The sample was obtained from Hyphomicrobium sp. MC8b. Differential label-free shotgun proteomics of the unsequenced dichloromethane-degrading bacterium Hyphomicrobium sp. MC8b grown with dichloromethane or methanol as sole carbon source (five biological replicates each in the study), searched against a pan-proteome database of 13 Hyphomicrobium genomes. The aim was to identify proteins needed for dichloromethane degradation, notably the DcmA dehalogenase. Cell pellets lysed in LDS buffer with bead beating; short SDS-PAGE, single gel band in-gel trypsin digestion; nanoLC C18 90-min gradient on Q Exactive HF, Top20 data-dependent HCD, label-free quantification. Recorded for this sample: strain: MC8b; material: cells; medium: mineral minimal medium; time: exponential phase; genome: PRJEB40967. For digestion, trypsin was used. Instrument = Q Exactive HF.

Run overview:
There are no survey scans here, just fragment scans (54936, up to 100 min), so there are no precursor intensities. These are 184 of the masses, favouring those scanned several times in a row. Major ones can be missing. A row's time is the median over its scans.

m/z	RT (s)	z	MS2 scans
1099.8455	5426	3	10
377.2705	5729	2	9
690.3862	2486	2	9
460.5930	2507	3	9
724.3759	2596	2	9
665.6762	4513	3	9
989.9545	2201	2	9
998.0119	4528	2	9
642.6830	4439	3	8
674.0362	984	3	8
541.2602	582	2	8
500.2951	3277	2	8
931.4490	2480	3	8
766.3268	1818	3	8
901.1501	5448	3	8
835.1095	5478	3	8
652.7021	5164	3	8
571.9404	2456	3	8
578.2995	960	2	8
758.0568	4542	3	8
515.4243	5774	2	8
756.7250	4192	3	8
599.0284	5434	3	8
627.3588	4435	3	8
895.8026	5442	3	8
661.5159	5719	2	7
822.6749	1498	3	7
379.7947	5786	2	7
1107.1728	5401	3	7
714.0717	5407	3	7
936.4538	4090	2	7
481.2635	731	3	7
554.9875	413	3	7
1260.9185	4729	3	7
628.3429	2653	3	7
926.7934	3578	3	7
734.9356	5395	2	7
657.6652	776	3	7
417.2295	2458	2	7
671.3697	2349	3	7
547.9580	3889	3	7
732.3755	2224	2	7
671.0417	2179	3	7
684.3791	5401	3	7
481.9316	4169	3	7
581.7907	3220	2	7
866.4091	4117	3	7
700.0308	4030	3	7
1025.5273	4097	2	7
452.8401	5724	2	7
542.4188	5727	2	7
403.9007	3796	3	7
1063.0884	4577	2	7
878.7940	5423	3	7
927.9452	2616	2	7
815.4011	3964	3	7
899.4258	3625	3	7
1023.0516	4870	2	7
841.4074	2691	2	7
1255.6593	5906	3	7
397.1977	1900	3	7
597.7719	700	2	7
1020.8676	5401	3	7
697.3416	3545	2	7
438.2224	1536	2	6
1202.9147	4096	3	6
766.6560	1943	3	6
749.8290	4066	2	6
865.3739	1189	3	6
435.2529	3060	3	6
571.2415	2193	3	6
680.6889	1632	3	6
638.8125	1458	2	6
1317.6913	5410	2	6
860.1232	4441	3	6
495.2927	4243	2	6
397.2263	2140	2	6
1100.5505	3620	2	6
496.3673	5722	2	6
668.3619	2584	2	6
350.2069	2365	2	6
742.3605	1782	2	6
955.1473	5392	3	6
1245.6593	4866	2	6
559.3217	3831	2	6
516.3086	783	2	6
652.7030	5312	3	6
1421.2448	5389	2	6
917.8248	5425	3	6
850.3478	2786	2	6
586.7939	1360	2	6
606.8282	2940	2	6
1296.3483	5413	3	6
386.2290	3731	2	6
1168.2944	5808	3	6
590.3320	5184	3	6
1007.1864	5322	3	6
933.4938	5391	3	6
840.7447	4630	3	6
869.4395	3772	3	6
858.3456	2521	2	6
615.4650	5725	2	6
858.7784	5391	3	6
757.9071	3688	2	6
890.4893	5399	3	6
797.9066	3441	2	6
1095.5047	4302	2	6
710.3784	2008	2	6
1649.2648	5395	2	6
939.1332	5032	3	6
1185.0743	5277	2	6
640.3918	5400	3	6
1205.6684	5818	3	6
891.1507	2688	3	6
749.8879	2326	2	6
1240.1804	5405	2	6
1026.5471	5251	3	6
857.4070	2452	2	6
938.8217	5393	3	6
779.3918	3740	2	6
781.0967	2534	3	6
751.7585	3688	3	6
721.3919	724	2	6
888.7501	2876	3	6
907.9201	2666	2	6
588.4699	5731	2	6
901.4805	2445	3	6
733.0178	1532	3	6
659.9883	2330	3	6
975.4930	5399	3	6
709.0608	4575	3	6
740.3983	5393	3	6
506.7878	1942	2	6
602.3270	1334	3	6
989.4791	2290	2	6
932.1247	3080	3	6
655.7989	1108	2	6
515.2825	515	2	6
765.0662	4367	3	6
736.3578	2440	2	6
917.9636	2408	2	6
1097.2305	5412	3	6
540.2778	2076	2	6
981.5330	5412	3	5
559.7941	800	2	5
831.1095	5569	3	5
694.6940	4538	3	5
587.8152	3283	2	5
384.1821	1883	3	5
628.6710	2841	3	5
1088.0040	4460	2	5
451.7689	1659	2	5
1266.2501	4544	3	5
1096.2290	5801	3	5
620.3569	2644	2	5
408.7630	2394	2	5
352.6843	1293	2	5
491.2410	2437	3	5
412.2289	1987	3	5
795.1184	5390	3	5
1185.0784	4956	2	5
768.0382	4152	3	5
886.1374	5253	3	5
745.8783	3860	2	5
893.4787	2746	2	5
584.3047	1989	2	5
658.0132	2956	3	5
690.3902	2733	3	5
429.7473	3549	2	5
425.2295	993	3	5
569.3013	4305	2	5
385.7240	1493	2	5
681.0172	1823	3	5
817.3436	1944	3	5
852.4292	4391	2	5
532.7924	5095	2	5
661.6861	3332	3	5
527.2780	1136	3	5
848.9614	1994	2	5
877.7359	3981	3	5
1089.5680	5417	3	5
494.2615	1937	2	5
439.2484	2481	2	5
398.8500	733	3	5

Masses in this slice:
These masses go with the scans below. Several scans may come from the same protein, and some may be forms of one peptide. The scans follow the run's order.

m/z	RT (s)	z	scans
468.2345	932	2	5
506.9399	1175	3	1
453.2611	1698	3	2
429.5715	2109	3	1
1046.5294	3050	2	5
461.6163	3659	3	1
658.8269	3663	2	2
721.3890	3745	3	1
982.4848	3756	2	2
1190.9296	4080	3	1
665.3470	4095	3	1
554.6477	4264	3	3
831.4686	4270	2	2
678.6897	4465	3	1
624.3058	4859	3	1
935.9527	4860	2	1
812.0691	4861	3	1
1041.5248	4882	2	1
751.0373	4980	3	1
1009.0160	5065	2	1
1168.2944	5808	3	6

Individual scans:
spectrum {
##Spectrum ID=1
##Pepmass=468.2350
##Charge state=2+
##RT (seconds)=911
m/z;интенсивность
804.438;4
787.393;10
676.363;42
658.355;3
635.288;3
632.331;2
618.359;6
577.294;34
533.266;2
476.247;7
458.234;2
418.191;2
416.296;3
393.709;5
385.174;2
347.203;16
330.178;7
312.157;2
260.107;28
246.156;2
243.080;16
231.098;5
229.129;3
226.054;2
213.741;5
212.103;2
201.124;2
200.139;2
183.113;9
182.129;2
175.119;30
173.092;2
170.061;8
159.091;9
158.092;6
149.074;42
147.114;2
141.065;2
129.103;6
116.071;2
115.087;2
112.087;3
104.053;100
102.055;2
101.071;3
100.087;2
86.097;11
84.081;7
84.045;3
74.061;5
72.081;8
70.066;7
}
Assigned peaks: 72.081 V immonium; 74.061 T immonium; 84.045 E-H2O immonium; 101.071 Q immonium; 102.055 E immonium; 104.053 M immonium; 112.087 R-NH3 immonium; 158.092 y1-NH3+; 173.092 int(TA); 175.119 y1+; 183.113 int(VT-H2O); 201.124 int(VT); 229.129 y2-NH3+; 231.098 int(TE); 243.080 b2-NH3+; 246.156 y2+; 260.107 b2+; 330.178 y3-NH3+; 347.203 y3+; 393.709 y7-H2O++; 458.234 y4-H2O+; 476.247 y4+; 577.294 y5+; 658.355 y6-H2O+; 676.363 y6+; 787.393 y7-NH3+
Potential peptides:
1. MQVTETAR (prob. 0.99)
From: Trigger factor (tig, A0A1I7NGF0, Hyphomicrobium facile)

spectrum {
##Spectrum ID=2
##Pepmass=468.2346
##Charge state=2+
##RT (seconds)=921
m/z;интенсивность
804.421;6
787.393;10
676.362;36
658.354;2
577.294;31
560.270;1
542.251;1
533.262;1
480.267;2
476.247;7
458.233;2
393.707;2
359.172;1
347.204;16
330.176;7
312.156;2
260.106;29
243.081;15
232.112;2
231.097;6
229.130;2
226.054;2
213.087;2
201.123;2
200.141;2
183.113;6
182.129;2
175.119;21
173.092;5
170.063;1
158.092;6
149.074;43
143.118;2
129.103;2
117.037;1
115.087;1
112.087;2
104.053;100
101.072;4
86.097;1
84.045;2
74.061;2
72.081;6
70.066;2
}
The same precursor as scan 1 and at about the same time. The peaks in common include that scan's b2+, y1+, y3+, y4+, y5+ and y6+.
Assigned peaks: 72.081 V immonium; 74.061 T immonium; 84.045 E-H2O immonium; 101.072 Q immonium; 104.053 M immonium; 112.087 R-NH3 immonium; 158.092 y1-NH3+; 173.092 int(TA); 175.119 y1+; 183.113 int(VT-H2O); 201.123 int(VT); 213.087 int(TE-H2O); 229.130 y2-NH3+; 231.097 int(TE); 232.112 a2+; 243.081 b2-NH3+; 260.106 b2+; 330.176 y3-NH3+; 347.204 y3+; 359.172 b3+; 393.707 y7-H2O++; 458.233 y4-H2O+; 476.247 y4+; 560.270 y5-NH3+; 577.294 y5+; 658.354 y6-H2O+; 676.362 y6+; 787.393 y7-NH3+; 804.421 y7+
Potential peptides:
1. MQVTETAR (prob. 0.99)
From: Trigger factor (tig, A0A1I7NGF0, Hyphomicrobium facile)

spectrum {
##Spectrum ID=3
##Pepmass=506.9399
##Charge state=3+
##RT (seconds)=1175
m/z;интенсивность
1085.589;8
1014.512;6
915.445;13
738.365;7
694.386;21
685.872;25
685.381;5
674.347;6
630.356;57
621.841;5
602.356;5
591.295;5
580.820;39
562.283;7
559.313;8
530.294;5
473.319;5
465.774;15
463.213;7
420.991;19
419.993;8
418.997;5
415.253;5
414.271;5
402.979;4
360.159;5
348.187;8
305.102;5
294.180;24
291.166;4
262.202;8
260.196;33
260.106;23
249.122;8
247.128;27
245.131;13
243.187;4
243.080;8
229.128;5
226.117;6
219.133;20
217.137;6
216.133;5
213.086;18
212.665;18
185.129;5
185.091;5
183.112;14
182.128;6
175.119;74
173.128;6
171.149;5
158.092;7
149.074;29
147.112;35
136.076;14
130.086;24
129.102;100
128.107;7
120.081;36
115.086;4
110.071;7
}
Assigned peaks: no assignments
Potential peptides: unassigned

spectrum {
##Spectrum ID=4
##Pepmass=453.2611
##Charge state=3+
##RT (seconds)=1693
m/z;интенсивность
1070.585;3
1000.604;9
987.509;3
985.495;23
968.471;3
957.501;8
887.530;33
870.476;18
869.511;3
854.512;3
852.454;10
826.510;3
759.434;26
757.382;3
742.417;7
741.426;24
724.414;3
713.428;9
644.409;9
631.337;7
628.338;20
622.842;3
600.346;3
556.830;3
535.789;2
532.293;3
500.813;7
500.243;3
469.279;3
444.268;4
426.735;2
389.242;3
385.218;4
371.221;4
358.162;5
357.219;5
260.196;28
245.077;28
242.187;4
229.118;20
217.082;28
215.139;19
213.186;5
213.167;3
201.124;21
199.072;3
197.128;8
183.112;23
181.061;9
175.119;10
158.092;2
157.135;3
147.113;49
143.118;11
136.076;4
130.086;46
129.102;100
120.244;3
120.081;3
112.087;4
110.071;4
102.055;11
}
Assigned peaks: 102.055 E immonium; 112.087 R-NH3 immonium; 129.102 y1-H2O+; 130.086 y1-NH3+; 147.113 y1+; 201.124 a2+; 217.082 int(DE-CO); 229.118 b2+; 242.187 y2-H2O+; 245.077 int(DE); 260.196 y2+; 358.162 b3+; 371.221 y6-H2O++; 385.218 int(RVQ(+0.98)); 389.242 y3+; 426.735 b7-H2O++; 444.268 y7++; 500.243 int(DRVQ(+0.98)); 500.813 y8++; 622.842 y10++; 644.409 y5+; 741.426 y6-H2O+; 742.417 y6-NH3+; 759.434 y6+; 852.454 b7-H2O+; 869.511 y7-H2O+; 870.476 b7+; 887.530 y7+; 1000.604 y8+
Potential peptides:
1. LDELKDRVQ(+0.98)IK (prob. 0.99)
From: Trigger factor (tig, A0A1I7NGF0, Hyphomicrobium facile)

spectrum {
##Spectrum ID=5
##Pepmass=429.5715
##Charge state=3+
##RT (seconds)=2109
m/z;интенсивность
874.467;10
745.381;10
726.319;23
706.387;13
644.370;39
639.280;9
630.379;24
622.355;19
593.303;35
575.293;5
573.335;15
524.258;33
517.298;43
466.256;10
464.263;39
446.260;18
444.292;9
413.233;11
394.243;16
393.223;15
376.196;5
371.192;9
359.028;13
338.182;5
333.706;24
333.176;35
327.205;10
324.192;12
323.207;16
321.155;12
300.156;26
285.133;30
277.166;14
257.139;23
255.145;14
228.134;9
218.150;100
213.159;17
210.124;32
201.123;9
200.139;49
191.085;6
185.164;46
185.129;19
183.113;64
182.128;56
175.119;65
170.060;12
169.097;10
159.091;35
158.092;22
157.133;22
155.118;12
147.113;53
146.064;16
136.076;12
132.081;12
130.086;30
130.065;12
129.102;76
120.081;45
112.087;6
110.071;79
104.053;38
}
Assigned peaks: 110.071 H immonium; 112.087 R-NH3 immonium; 120.081 F immonium; 158.092 y1-NH3+; 175.119 y1+; 257.139 a2+; 285.133 b2+; 376.196 y3-NH3+; 393.223 y3+; 413.233 b3+; 464.263 y4+; 575.293 y5-H2O+; 593.303 y5+; 706.387 y6+; 874.467 y8+
Potential peptides:
1. HFKPALEAAFR (prob. 0.99)
From: Peptidyl-dipeptidase Dcp (HYPDE_39613, N0BGP4, Hyphomicrobium denitrificans)
Likely interfering peptide: QVLALDAK [z=2] - 147.113 y1+; 218.150 y2+; 228.134 b2+; 333.176 y3+; 446.260 y4+; 517.298 y5+; 630.379 y6+

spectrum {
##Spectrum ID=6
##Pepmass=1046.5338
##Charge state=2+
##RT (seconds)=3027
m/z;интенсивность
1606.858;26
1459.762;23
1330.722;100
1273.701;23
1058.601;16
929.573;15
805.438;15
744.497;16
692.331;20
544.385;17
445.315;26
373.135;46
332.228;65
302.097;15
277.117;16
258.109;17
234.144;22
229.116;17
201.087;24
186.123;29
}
Assigned peaks: 186.123 int(GK); 201.087 int(EA); 229.116 b2+; 258.109 int(GEA); 277.117 int(FE); 302.097 int(DGE); 332.228 y3+; 373.135 int(DGEA); 445.315 y4+; 544.385 y5+; 744.497 y7+; 929.573 y9+; 1058.601 y10+; 1273.701 y13+; 1330.722 y14+; 1459.762 y15+; 1606.858 y16+
Potential peptides:
1. IDGEAFEGGSAEGQSLVIGKK (prob. 0.99)
From: Trigger factor (tig, A0A1I7NGF0, Hyphomicrobium facile)

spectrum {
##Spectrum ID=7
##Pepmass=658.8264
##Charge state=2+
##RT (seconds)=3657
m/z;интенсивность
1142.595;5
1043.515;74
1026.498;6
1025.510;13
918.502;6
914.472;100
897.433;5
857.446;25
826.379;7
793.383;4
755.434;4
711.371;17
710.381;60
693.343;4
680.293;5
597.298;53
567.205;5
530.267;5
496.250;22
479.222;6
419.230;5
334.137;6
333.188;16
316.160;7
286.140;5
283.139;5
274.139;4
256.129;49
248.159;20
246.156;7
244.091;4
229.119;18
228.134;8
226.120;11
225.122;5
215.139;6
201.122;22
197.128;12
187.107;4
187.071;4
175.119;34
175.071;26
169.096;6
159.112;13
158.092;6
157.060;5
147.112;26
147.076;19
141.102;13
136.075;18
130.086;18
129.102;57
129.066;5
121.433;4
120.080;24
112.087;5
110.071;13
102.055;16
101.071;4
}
Assigned peaks: 102.055 E immonium; 112.087 R-NH3 immonium; 120.080 F immonium; 147.076 a2+; 157.060 b2-H2O+; 158.092 y1-NH3+; 159.112 int(SV-CO); 169.096 int(SV-H2O); 175.071 b2+; 175.119 y1+; 187.071 int(EG); 187.107 int(SV); 197.128 int(LT-H2O); 201.122 int(VE-CO); 215.139 int(LT); 229.119 int(VE); 256.129 b3-H2O+; 274.139 b3+; 286.140 int(VEG); 334.137 int(EGF); 419.230 int(GFLT); 479.222 y4-NH3+; 496.250 y4+; 597.298 y5+; 710.381 y6+; 857.446 y7+; 914.472 y8+; 1025.510 y9-H2O+; 1043.515 y9+
Potential peptides:
1. SSVEGFLTFSSR (prob. 0.99)
From: Peptidyl-dipeptidase Dcp (HYPDE_39613, N0BGP4, Hyphomicrobium denitrificans)

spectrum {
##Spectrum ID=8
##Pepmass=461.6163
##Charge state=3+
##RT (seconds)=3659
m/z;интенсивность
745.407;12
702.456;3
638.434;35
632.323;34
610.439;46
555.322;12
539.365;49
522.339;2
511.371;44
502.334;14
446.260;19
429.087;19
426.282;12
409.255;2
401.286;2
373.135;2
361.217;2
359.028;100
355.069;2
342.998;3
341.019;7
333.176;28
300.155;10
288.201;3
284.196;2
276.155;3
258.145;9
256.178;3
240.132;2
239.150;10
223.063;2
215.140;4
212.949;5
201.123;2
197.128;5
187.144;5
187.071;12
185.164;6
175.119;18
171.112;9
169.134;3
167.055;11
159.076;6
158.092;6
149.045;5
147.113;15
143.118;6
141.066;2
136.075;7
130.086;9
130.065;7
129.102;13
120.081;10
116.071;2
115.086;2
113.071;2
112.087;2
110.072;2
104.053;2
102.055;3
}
Assigned peaks: 102.055 E immonium; 112.087 R-NH3 immonium; 129.102 y1-H2O+; 130.086 y1-NH3+; 147.113 y1+; 239.150 b2-NH3+; 256.178 b2+; 258.145 y2-H2O+; 276.155 y2+; 284.196 int(LGL); 300.155 int(IGE); 333.176 y3+; 409.255 b4-NH3+; 426.282 b4+; 446.260 y4+; 511.371 a5+; 522.339 b5-NH3+; 539.365 b5+; 610.439 a6+; 632.323 y6+; 638.434 b6+; 745.407 y7+
Potential peptides:
1. VRLGLVIGEIGEK (prob. 0.99)
From: Trigger factor (tig, A0A1I7NGF0, Hyphomicrobium facile)

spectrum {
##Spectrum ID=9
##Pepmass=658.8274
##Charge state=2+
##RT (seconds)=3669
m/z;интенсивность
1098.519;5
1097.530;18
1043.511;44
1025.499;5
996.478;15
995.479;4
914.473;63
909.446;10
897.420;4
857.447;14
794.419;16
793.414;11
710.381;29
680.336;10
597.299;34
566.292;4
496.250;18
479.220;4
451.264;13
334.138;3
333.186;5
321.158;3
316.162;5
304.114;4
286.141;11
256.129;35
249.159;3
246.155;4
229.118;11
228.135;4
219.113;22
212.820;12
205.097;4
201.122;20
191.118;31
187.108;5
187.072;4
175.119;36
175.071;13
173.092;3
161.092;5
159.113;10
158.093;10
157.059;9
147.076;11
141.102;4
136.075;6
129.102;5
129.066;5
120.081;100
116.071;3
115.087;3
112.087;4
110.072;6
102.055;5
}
The same precursor as scan 7 and at about the same time. Shared peaks include that scan's b2+, y1+, y4+, y5+, y6+, y7+, y8+ and y9+.
Assigned peaks: 102.055 E immonium; 112.087 R-NH3 immonium; 120.081 F immonium; 147.076 a2+; 157.059 b2-H2O+; 158.093 y1-NH3+; 159.113 int(SV-CO); 175.071 b2+; 175.119 y1+; 187.072 int(EG); 187.108 int(SV); 201.122 int(VE-CO); 205.097 int(GF); 229.118 int(VE); 256.129 b3-H2O+; 286.141 int(VEG); 334.138 int(EGF); 479.220 y4-NH3+; 496.250 y4+; 597.299 y5+; 710.381 y6+; 857.447 y7+; 914.473 y8+; 1025.499 y9-H2O+; 1043.511 y9+
Potential peptides:
1. SSVEGFLTFSSR (prob. 0.99)
From: Peptidyl-dipeptidase Dcp (HYPDE_39613, N0BGP4, Hyphomicrobium denitrificans)
Likely interfering peptide: FATSDLNDLYR [z=2] - 219.113 b2+; 451.264 y3+; 566.292 y4+; 680.336 y5+; 793.414 y6+; 995.479 y8+

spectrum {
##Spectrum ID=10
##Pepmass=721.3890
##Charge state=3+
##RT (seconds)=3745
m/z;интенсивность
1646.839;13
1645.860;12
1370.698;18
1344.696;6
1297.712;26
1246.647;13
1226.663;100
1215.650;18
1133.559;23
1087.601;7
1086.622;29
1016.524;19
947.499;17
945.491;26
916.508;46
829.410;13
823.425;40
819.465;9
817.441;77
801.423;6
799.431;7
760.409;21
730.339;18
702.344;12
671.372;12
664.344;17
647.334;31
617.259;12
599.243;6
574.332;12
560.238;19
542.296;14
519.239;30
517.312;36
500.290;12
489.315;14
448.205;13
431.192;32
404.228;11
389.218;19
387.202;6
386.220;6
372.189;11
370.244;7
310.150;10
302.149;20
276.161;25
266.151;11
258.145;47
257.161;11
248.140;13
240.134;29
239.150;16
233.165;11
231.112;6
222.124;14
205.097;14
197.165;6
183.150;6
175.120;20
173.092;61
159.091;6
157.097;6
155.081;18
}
Assigned peaks: 155.081 int(PG); 157.097 int(VG); 205.097 int(GF); 239.150 b2-H2O+; 240.134 b2-NH3+; 257.161 b2+; 258.145 y2-H2O+; 276.161 y2+; 302.149 int(PGF); 370.244 int(GLKA); 372.189 int(KAGD); 386.220 b3-H2O+; 387.202 b3-NH3+; 389.218 int(QFI); 404.228 b3+; 431.192 int(PGFE); 448.205 y4+; 489.315 a4+; 500.290 b4-NH3+; 517.312 b4+; 519.239 y5+; 560.238 int(PGFEE); 617.259 int(PGFEEG); 647.334 y6+; 760.409 y7+; 799.431 y8-H2O+; 801.423 b7-NH3+; 817.441 y8+; 823.425 y16++; 916.508 y9+; 947.499 b8+; 1086.622 y11+; 1133.559 b10+; 1215.650 y12+; 1246.647 b11+; 1344.696 y13+; 1645.860 y16+
Potential peptides:
1. KQFIPGFEEGLVGLKAGDEK (prob. 0.99)
From: Trigger factor (tig, A0A1I7NGF0, Hyphomicrobium facile)

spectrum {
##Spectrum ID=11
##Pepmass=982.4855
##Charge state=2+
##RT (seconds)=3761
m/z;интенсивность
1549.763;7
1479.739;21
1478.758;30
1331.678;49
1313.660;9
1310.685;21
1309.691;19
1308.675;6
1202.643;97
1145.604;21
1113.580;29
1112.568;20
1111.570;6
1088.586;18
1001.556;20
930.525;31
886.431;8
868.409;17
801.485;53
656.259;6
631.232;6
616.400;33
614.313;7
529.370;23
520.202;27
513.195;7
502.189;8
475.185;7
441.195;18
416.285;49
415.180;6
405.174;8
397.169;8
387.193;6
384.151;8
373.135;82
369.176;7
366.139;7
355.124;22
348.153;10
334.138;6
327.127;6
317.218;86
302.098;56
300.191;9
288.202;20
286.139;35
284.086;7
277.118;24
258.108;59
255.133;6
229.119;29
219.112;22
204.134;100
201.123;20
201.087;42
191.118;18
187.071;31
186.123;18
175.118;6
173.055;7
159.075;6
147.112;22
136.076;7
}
Relative to scan 6, this peptide measures about 128.10 Da lighter. Recurring here: scan 6's b2+. Shifted by that mass: that scan's y3+ to 204.134 (y2+ here), y4+ to 317.218 (y3+ here), y5+ to 416.285 (y4+ here), y7+ to 616.400 (y6+ here), y9+ to 801.485 (y8+ here).
Assigned peaks: 147.112 y1+; 159.075 int(SA); 173.055 int(DG); 186.123 y2-H2O+; 187.071 int(GE); 191.118 int(AF-CO); 201.087 int(EA); 201.123 a2+; 204.134 y2+; 219.112 int(AF); 229.119 b2+; 258.108 int(GEA); 277.118 int(FE); 284.086 int(DGE-H2O); 286.139 b3+; 300.191 y3-NH3+; 302.098 int(DGE); 317.218 y3+; 334.138 int(FEG); 348.153 int(EAF); 373.135 int(DGEA); 397.169 b4-H2O+; 405.174 int(GEAF); 415.180 b4+; 416.285 y4+; 529.370 y5+; 616.400 y6+; 801.485 y8+; 930.525 y9+; 1001.556 y10+; 1088.586 y11+; 1145.604 y12+; 1202.643 y13+; 1313.660 y14-H2O+; 1331.678 y14+; 1478.758 y15+; 1549.763 y16+
Potential peptides:
1. IDGEAFEGGSAEGQSLVIGK (prob. 0.99)
From: Trigger factor (tig, A0A1I7NGF0, Hyphomicrobium facile)

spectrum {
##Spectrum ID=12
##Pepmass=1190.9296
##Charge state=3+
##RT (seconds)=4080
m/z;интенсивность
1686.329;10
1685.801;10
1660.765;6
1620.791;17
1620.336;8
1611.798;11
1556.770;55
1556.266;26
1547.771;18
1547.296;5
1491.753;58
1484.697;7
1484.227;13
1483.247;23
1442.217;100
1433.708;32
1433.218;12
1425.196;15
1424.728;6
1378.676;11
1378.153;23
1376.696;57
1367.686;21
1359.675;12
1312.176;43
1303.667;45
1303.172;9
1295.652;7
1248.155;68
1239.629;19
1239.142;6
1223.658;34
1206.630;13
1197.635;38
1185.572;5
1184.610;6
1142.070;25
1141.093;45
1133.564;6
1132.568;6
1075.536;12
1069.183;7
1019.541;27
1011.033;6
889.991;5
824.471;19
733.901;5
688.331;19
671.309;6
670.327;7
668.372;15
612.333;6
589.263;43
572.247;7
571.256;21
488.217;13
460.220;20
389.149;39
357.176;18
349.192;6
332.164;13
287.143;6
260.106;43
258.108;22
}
Assigned peaks: no assignments
Potential peptides: no confident match

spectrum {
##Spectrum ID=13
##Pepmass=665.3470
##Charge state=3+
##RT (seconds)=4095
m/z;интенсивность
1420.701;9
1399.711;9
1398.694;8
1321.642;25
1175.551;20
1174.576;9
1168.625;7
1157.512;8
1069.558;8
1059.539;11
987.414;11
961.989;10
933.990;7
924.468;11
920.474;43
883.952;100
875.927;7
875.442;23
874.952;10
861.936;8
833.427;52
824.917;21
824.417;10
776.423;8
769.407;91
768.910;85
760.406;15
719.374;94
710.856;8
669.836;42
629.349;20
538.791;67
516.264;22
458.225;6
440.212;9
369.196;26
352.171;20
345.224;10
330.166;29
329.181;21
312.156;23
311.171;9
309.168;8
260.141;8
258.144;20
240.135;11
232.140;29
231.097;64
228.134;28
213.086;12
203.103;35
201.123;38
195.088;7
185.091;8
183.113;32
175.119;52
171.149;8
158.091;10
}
Assigned peaks: no assignments
Potential peptides: no reliable match

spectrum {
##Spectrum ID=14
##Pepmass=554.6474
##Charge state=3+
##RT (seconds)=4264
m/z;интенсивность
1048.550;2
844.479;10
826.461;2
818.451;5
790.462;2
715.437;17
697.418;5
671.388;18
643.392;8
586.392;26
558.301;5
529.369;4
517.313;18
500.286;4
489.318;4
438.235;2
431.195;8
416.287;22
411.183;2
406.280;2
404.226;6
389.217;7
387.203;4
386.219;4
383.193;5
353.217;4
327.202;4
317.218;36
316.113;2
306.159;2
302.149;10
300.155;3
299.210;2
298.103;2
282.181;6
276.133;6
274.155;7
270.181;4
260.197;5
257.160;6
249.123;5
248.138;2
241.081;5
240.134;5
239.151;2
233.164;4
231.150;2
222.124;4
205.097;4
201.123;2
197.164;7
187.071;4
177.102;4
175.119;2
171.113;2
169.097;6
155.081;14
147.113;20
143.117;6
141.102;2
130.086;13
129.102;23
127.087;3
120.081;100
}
Compared with scan 10, this peptide measures about 500.22 Da lighter. Recurring here: scan 10's b2+, b3+ and b4+. Shifted by that mass: scan 10's y6+ to 147.113 (y1+ here), y8+ to 317.218 (y3+ here), y9+ to 416.287 (y4+ here), y11+ to 586.392 (y6+ here), y12+ to 715.437 (y7+ here).
Assigned peaks: 120.081 b2-H2O++; 127.087 int(PG-CO); 129.102 y1-H2O+; 130.086 y1-NH3+; 143.117 int(GL-CO); 147.113 y1+; 155.081 int(PG); 171.113 int(GL); 177.102 int(GF-CO); 187.071 int(EG); 205.097 int(GF); 239.151 b2-H2O+; 240.134 b2-NH3+; 248.138 int(QF-CO); 257.160 b2+; 260.197 y2+; 270.181 int(GLV); 276.133 int(QF); 298.103 int(EEG-H2O); 299.210 y3-H2O+; 300.155 int(EGL); 302.149 int(PGF); 316.113 int(EEG); 317.218 y3+; 327.202 int(GLVG); 386.219 b3-H2O+; 387.203 b3-NH3+; 389.217 int(QFI); 404.226 b3+; 416.287 y4+; 431.195 int(PGFE); 489.318 a4+; 500.286 b4-NH3+; 517.313 b4+; 529.369 y5+; 586.392 y6+; 643.392 a6+; 671.388 b6+; 697.418 y7-H2O+; 715.437 y7+; 790.462 a7+; 818.451 b7+; 826.461 y8-H2O+; 844.479 y8+
Potential peptides:
1. KQFIPGFEEGLVGLK (prob. 0.99)
From: Trigger factor (tig, A0A1I7NGF0, Hyphomicrobium facile)

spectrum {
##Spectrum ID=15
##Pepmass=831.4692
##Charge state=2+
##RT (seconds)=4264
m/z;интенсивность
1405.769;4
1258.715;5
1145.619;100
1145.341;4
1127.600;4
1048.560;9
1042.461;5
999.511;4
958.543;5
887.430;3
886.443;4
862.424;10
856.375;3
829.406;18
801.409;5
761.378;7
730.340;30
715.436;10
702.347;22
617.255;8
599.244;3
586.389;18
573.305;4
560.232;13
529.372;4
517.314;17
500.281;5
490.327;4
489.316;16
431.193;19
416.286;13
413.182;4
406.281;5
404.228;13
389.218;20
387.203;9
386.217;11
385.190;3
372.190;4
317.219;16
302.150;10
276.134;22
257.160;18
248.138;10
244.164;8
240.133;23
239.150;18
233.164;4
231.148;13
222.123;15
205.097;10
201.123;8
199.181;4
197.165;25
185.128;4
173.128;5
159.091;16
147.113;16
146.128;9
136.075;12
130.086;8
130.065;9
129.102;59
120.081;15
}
The same neutral mass as scan 14, at another charge and at about the same time. Shared peaks include that scan's b3+, b4+, y1+, y3+, y4+, y5+, y6+ and y7+.
Assigned peaks: 120.081 F immonium; 129.102 y1-H2O+; 130.086 y1-NH3+; 147.113 y1+; 205.097 int(GF); 239.150 b2-H2O+; 240.133 b2-NH3+; 248.138 int(QF-CO); 257.160 b2+; 276.134 int(QF); 302.150 int(PGF); 317.219 y3+; 386.217 b3-H2O+; 387.203 b3-NH3+; 389.218 int(QFI); 404.228 b3+; 416.286 y4+; 431.193 int(PGFE); 489.316 a4+; 500.281 b4-NH3+; 517.314 b4+; 529.372 y5+; 560.232 int(PGFEE); 573.305 y11++; 586.389 y6+; 617.255 int(PGFEEG); 715.436 y7+; 1048.560 y10+; 1127.600 y11-H2O+; 1145.619 y11+; 1258.715 y12+; 1405.769 y13+
Potential peptides:
1. KQFIPGFEEGLVGLK (prob. 0.99)
From: Trigger factor (tig, A0A1I7NGF0, Hyphomicrobium facile)

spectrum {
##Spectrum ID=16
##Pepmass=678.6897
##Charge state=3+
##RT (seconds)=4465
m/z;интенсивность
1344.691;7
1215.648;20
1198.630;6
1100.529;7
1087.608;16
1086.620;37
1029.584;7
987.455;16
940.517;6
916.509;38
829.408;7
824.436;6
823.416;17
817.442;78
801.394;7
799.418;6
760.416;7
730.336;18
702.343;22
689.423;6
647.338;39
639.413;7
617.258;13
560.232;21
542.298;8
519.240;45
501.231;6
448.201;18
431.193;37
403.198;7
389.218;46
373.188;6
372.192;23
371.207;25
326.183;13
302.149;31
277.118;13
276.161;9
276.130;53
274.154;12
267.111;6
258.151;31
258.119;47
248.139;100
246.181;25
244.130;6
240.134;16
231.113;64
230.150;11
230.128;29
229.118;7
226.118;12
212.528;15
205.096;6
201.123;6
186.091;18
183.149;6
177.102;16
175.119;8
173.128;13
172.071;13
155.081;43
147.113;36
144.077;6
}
Relative to scan 10, this peptide measures about 128.10 Da lighter. The peaks in common include scan 10's y6+, y7+, y8+, y9+, y11+, y12+, y13+ and y16++. Shifted by that mass: scan 10's b3+ to 276.130 (b2+ here), b4+ to 389.218 (b3+ here).
Assigned peaks: 147.113 y1+; 155.081 int(PG); 177.102 int(GF-CO); 205.096 int(GF); 248.139 a2+; 258.119 b2-H2O+; 276.130 b2+; 277.118 int(FE); 302.149 int(PGF); 371.207 b3-H2O+; 372.192 b3-NH3+; 389.218 b3+; 431.193 int(PGFE); 448.201 y4+; 501.231 y5-H2O+; 519.240 y5+; 560.232 int(PGFEE); 617.258 int(PGFEEG); 647.338 y6+; 760.416 y7+; 799.418 y8-H2O+; 801.394 b7-H2O+; 817.442 y8+; 823.416 y16++; 916.509 y9+; 987.455 b9-H2O+; 1029.584 y10+; 1086.620 y11+; 1100.529 b10-H2O+; 1198.630 y12-NH3+; 1215.648 y12+; 1344.691 y13+
Potential peptides:
1. QFIPGFEEGLVGLKAGDEK (prob. 0.99)
From: Trigger factor (tig, A0A1I7NGF0, Hyphomicrobium facile)

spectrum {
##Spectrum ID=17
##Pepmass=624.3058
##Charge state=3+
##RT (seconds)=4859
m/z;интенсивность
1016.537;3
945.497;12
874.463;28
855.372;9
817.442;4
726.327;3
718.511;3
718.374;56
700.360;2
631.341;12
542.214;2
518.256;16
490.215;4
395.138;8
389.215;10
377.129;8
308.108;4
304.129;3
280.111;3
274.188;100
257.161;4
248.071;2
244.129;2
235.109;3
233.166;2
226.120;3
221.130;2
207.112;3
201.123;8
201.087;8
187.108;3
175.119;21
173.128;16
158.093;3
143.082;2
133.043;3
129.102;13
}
Assigned peaks: 133.043 C(cam) immonium; 143.082 int(AA); 158.093 y1-NH3+; 173.128 int(SI-CO); 175.119 y1+; 187.108 int(VS); 201.087 int(AE); 201.123 int(SI); 207.112 a2+; 226.120 int(GVS-H2O); 235.109 b2+; 244.129 int(GVS); 248.071 int(SC(+57.02)); 257.161 y2-NH3+; 274.188 y2+; 280.111 int(C(+57.02)F-CO); 308.108 int(C(+57.02)F); 377.129 b3-H2O+; 389.215 y3+; 395.138 b3+; 518.256 y4+; 631.341 y5+; 700.360 y6-H2O+; 718.374 y6+; 726.327 b6+; 817.442 y7+; 855.372 b7+; 874.463 y8+; 945.497 y9+; 1016.537 y10+
Potential peptides:
1. FSC(+57.02)FLAEAAGVSIEDVR (prob. 0.99)

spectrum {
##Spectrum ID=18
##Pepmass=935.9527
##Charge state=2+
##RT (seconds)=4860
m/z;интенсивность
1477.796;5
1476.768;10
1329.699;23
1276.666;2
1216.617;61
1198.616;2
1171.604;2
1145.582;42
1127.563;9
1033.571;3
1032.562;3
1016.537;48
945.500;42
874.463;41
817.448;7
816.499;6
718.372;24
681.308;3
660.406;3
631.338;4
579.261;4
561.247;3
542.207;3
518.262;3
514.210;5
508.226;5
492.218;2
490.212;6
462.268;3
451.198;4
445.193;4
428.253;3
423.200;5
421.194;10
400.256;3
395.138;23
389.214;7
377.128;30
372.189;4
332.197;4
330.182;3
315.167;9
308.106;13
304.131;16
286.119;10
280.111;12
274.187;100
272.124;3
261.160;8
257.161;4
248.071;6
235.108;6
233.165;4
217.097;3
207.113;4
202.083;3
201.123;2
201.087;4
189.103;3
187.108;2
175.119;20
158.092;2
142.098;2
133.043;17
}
The same neutral mass as scan 17, at another charge and at about the same time. Recurring here: scan 17's y3+, y4+, y5+, y6+, y7+, y8+, y9+ and y10+.
Assigned peaks: 133.043 C(cam) immonium; 158.092 y1-NH3+; 175.119 y1+; 187.108 int(VS); 201.087 int(AE); 201.123 int(SI); 207.113 a2+; 217.097 b2-H2O+; 233.165 int(FL-CO); 235.108 b2+; 248.071 int(SC(+57.02)); 257.161 y2-NH3+; 261.160 int(FL); 272.124 int(AEA); 274.187 y2+; 280.111 int(C(+57.02)F-CO); 308.106 int(C(+57.02)F); 315.167 int(AGVS); 332.197 int(FLA); 372.189 y3-NH3+; 377.128 b3-H2O+; 389.214 y3+; 395.138 b3+; 445.193 int(SIED); 508.226 int(SC(+57.02)FL); 514.210 a4+; 518.262 y4+; 542.207 b4+; 631.338 y5+; 718.372 y6+; 817.448 y7+; 874.463 y8+; 945.500 y9+; 1016.537 y10+; 1127.563 y11-H2O+; 1145.582 y11+; 1198.616 y12-H2O+; 1216.617 y12+; 1329.699 y13+; 1476.768 y14+
Potential peptides:
1. FSC(+57.02)FLAEAAGVSIEDVR (prob. 0.99)

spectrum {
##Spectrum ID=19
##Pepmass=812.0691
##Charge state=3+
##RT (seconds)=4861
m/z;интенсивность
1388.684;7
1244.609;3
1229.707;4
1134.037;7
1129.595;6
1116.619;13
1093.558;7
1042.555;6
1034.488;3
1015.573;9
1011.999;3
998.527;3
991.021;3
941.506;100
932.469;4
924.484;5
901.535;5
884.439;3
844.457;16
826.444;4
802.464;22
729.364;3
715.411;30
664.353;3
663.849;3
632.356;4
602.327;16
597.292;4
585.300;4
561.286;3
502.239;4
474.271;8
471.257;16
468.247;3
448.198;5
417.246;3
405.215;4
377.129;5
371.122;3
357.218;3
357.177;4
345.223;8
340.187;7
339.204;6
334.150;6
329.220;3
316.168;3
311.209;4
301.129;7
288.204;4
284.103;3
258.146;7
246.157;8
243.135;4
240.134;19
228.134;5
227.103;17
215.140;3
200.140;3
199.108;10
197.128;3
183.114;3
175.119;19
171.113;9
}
Assigned peaks: 171.113 b2+; 175.119 y1+; 199.108 int(TP); 200.140 int(NL-CO); 215.140 int(LE-CO); 227.103 int(PE); 228.134 int(NL); 240.134 b3-H2O+; 243.135 int(LE); 246.157 y2+; 258.146 b3+; 301.129 int(WN); 329.220 a4+; 339.204 b4-H2O+; 340.187 int(PEL); 345.223 y3+; 357.177 int(NLE); 357.218 b4+; 405.215 int(ASVF); 448.198 int(FWN); 468.247 int(PELQ); 471.257 y8++; 474.271 y4+; 561.286 int(FWNL); 585.300 y5-NH3+; 597.292 int(PELQE); 602.327 y5+; 715.411 y6+; 826.444 y7-H2O+; 844.457 y7+; 924.484 y8-NH3+; 941.506 y8+; 1042.555 y9+; 1129.595 y10+; 1244.609 y11+; 1388.684 y13+
Potential peptides:
1. VASVFWNLEGSDSTPELQEVAR (prob. 0.99)
From: Peptidyl-dipeptidase Dcp (HYPDE_39613, N0BGP4, Hyphomicrobium denitrificans)

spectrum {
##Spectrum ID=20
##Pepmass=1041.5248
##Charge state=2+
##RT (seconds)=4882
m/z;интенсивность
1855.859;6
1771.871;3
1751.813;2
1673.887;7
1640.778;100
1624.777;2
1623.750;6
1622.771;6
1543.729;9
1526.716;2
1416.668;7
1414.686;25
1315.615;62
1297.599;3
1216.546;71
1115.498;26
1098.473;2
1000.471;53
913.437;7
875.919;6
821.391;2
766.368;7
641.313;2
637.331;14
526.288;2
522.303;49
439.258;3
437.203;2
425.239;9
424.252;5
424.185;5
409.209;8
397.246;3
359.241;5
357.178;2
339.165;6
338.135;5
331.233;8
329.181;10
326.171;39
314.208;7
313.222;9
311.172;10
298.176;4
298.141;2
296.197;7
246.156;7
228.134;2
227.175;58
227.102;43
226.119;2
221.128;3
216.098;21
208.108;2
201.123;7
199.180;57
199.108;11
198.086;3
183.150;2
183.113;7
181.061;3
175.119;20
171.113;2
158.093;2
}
Assigned peaks: no assignments
Potential peptides: no peptide assigned

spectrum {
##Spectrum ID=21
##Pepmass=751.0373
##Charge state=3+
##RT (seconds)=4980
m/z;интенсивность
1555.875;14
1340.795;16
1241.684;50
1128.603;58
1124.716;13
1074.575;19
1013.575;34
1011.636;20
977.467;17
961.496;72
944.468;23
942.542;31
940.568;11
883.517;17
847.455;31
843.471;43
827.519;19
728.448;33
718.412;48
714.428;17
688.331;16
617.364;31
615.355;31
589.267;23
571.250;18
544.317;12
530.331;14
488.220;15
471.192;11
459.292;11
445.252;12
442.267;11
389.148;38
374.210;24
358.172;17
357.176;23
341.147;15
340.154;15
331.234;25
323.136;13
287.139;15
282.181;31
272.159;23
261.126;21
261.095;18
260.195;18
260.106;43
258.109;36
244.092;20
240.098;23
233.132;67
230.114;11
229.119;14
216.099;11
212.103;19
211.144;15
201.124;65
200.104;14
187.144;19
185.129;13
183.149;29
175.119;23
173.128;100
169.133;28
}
Assigned peaks: no assignments
Potential peptides: no reliable match

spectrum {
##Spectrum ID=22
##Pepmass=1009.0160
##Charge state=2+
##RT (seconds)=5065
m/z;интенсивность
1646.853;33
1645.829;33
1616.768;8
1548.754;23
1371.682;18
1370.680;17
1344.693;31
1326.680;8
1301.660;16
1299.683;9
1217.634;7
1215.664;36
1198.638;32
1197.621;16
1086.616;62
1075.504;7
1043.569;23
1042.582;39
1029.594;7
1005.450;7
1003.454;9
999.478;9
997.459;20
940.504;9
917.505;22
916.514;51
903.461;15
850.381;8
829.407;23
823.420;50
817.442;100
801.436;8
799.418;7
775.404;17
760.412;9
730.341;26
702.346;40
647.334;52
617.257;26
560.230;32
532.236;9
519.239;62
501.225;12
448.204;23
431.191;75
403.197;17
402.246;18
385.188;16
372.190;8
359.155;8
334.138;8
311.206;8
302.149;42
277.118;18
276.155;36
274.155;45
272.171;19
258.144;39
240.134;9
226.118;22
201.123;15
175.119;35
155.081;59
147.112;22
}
Compared with scan 16, this peptide measures about 17.03 Da lighter. The peaks in common include that scan's y7+, y8+, y9+, y10+, y11+, y12+, y13+ and y16++. Moved by the same mass: that scan's b3+ to 372.190.
Assigned peaks: 147.112 y1+; 155.081 int(PG); 258.144 y2-H2O+; 276.155 y2+; 277.118 int(FE); 302.149 int(PGF); 334.138 int(GFE); 372.190 b3+; 431.191 int(PGFE); 448.204 y4+; 501.225 y5-H2O+; 519.239 y5+; 560.230 int(PGFEE); 617.257 int(PGFEEG); 647.334 y6+; 760.412 y7+; 799.418 y8-H2O+; 817.442 y8+; 823.420 y16++; 916.514 y9+; 1029.594 y10+; 1086.616 y11+; 1198.638 y12-NH3+; 1215.664 y12+; 1326.680 y13-H2O+; 1344.693 y13+; 1370.680 b13+; 1371.682 b13+ iso1; 1645.829 y16+
Potential peptides:
1. (-17.03)-QFIPGFEEGLVGLKAGDEK (prob. 0.99)
From: Trigger factor (tig, A0A1I7NGF0, Hyphomicrobium facile)

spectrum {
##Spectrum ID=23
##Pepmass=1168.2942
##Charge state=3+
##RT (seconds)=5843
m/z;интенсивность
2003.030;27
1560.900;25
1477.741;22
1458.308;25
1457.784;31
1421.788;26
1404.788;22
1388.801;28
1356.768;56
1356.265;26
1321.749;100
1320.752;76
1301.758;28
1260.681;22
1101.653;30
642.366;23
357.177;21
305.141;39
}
Assigned peaks: no assignments
Potential peptides: none found

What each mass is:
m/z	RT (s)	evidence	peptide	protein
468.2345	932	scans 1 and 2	MQVTETAR	tig
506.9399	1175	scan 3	unknown	-
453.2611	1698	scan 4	LDELKDRVQ(+0.98)IK	tig
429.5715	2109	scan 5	HFKPALEAAFR	Peptidyl-dipeptidase Dcp (N0BGP4)
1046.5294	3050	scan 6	IDGEAFEGGSAEGQSLVIGKK	tig
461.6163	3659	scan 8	VRLGLVIGEIGEK	tig
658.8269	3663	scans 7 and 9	SSVEGFLTFSSR	Peptidyl-dipeptidase Dcp (N0BGP4)
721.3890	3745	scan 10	KQFIPGFEEGLVGLKAGDEK	tig
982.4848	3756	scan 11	IDGEAFEGGSAEGQSLVIGK	tig
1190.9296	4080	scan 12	unknown	-
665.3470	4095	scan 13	unknown	-
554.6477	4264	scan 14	KQFIPGFEEGLVGLK	tig
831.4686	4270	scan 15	KQFIPGFEEGLVGLK	tig
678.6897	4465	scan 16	QFIPGFEEGLVGLKAGDEK	tig
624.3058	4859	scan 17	FSC(+57.02)FLAEAAGVSIEDVR	-
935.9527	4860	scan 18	FSC(+57.02)FLAEAAGVSIEDVR	-
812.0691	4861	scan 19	VASVFWNLEGSDSTPELQEVAR	Peptidyl-dipeptidase Dcp (N0BGP4)
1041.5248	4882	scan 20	unknown	-
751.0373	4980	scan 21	unknown	-
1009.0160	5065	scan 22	(-17.03)-QFIPGFEEGLVGLKAGDEK	tig
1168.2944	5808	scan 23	unknown	-

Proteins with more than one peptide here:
- Scans 1, 2, 4, 6, 8, 10, 11, 14, 15, 16 and 22: 8 peptides of Trigger factor (tig, A0A1I7NGF0, Hyphomicrobium facile). These scans cover residues 1-8, 32-42, 182-221 and 359-371 of its 452 residues.
- Scans 5, 7, 9 and 19: 3 peptides of Peptidyl-dipeptidase Dcp (HYPDE_39613, N0BGP4, Hyphomicrobium denitrificans). These scans cover residues 41-51, 86-107 and 238-249 of its 693 residues.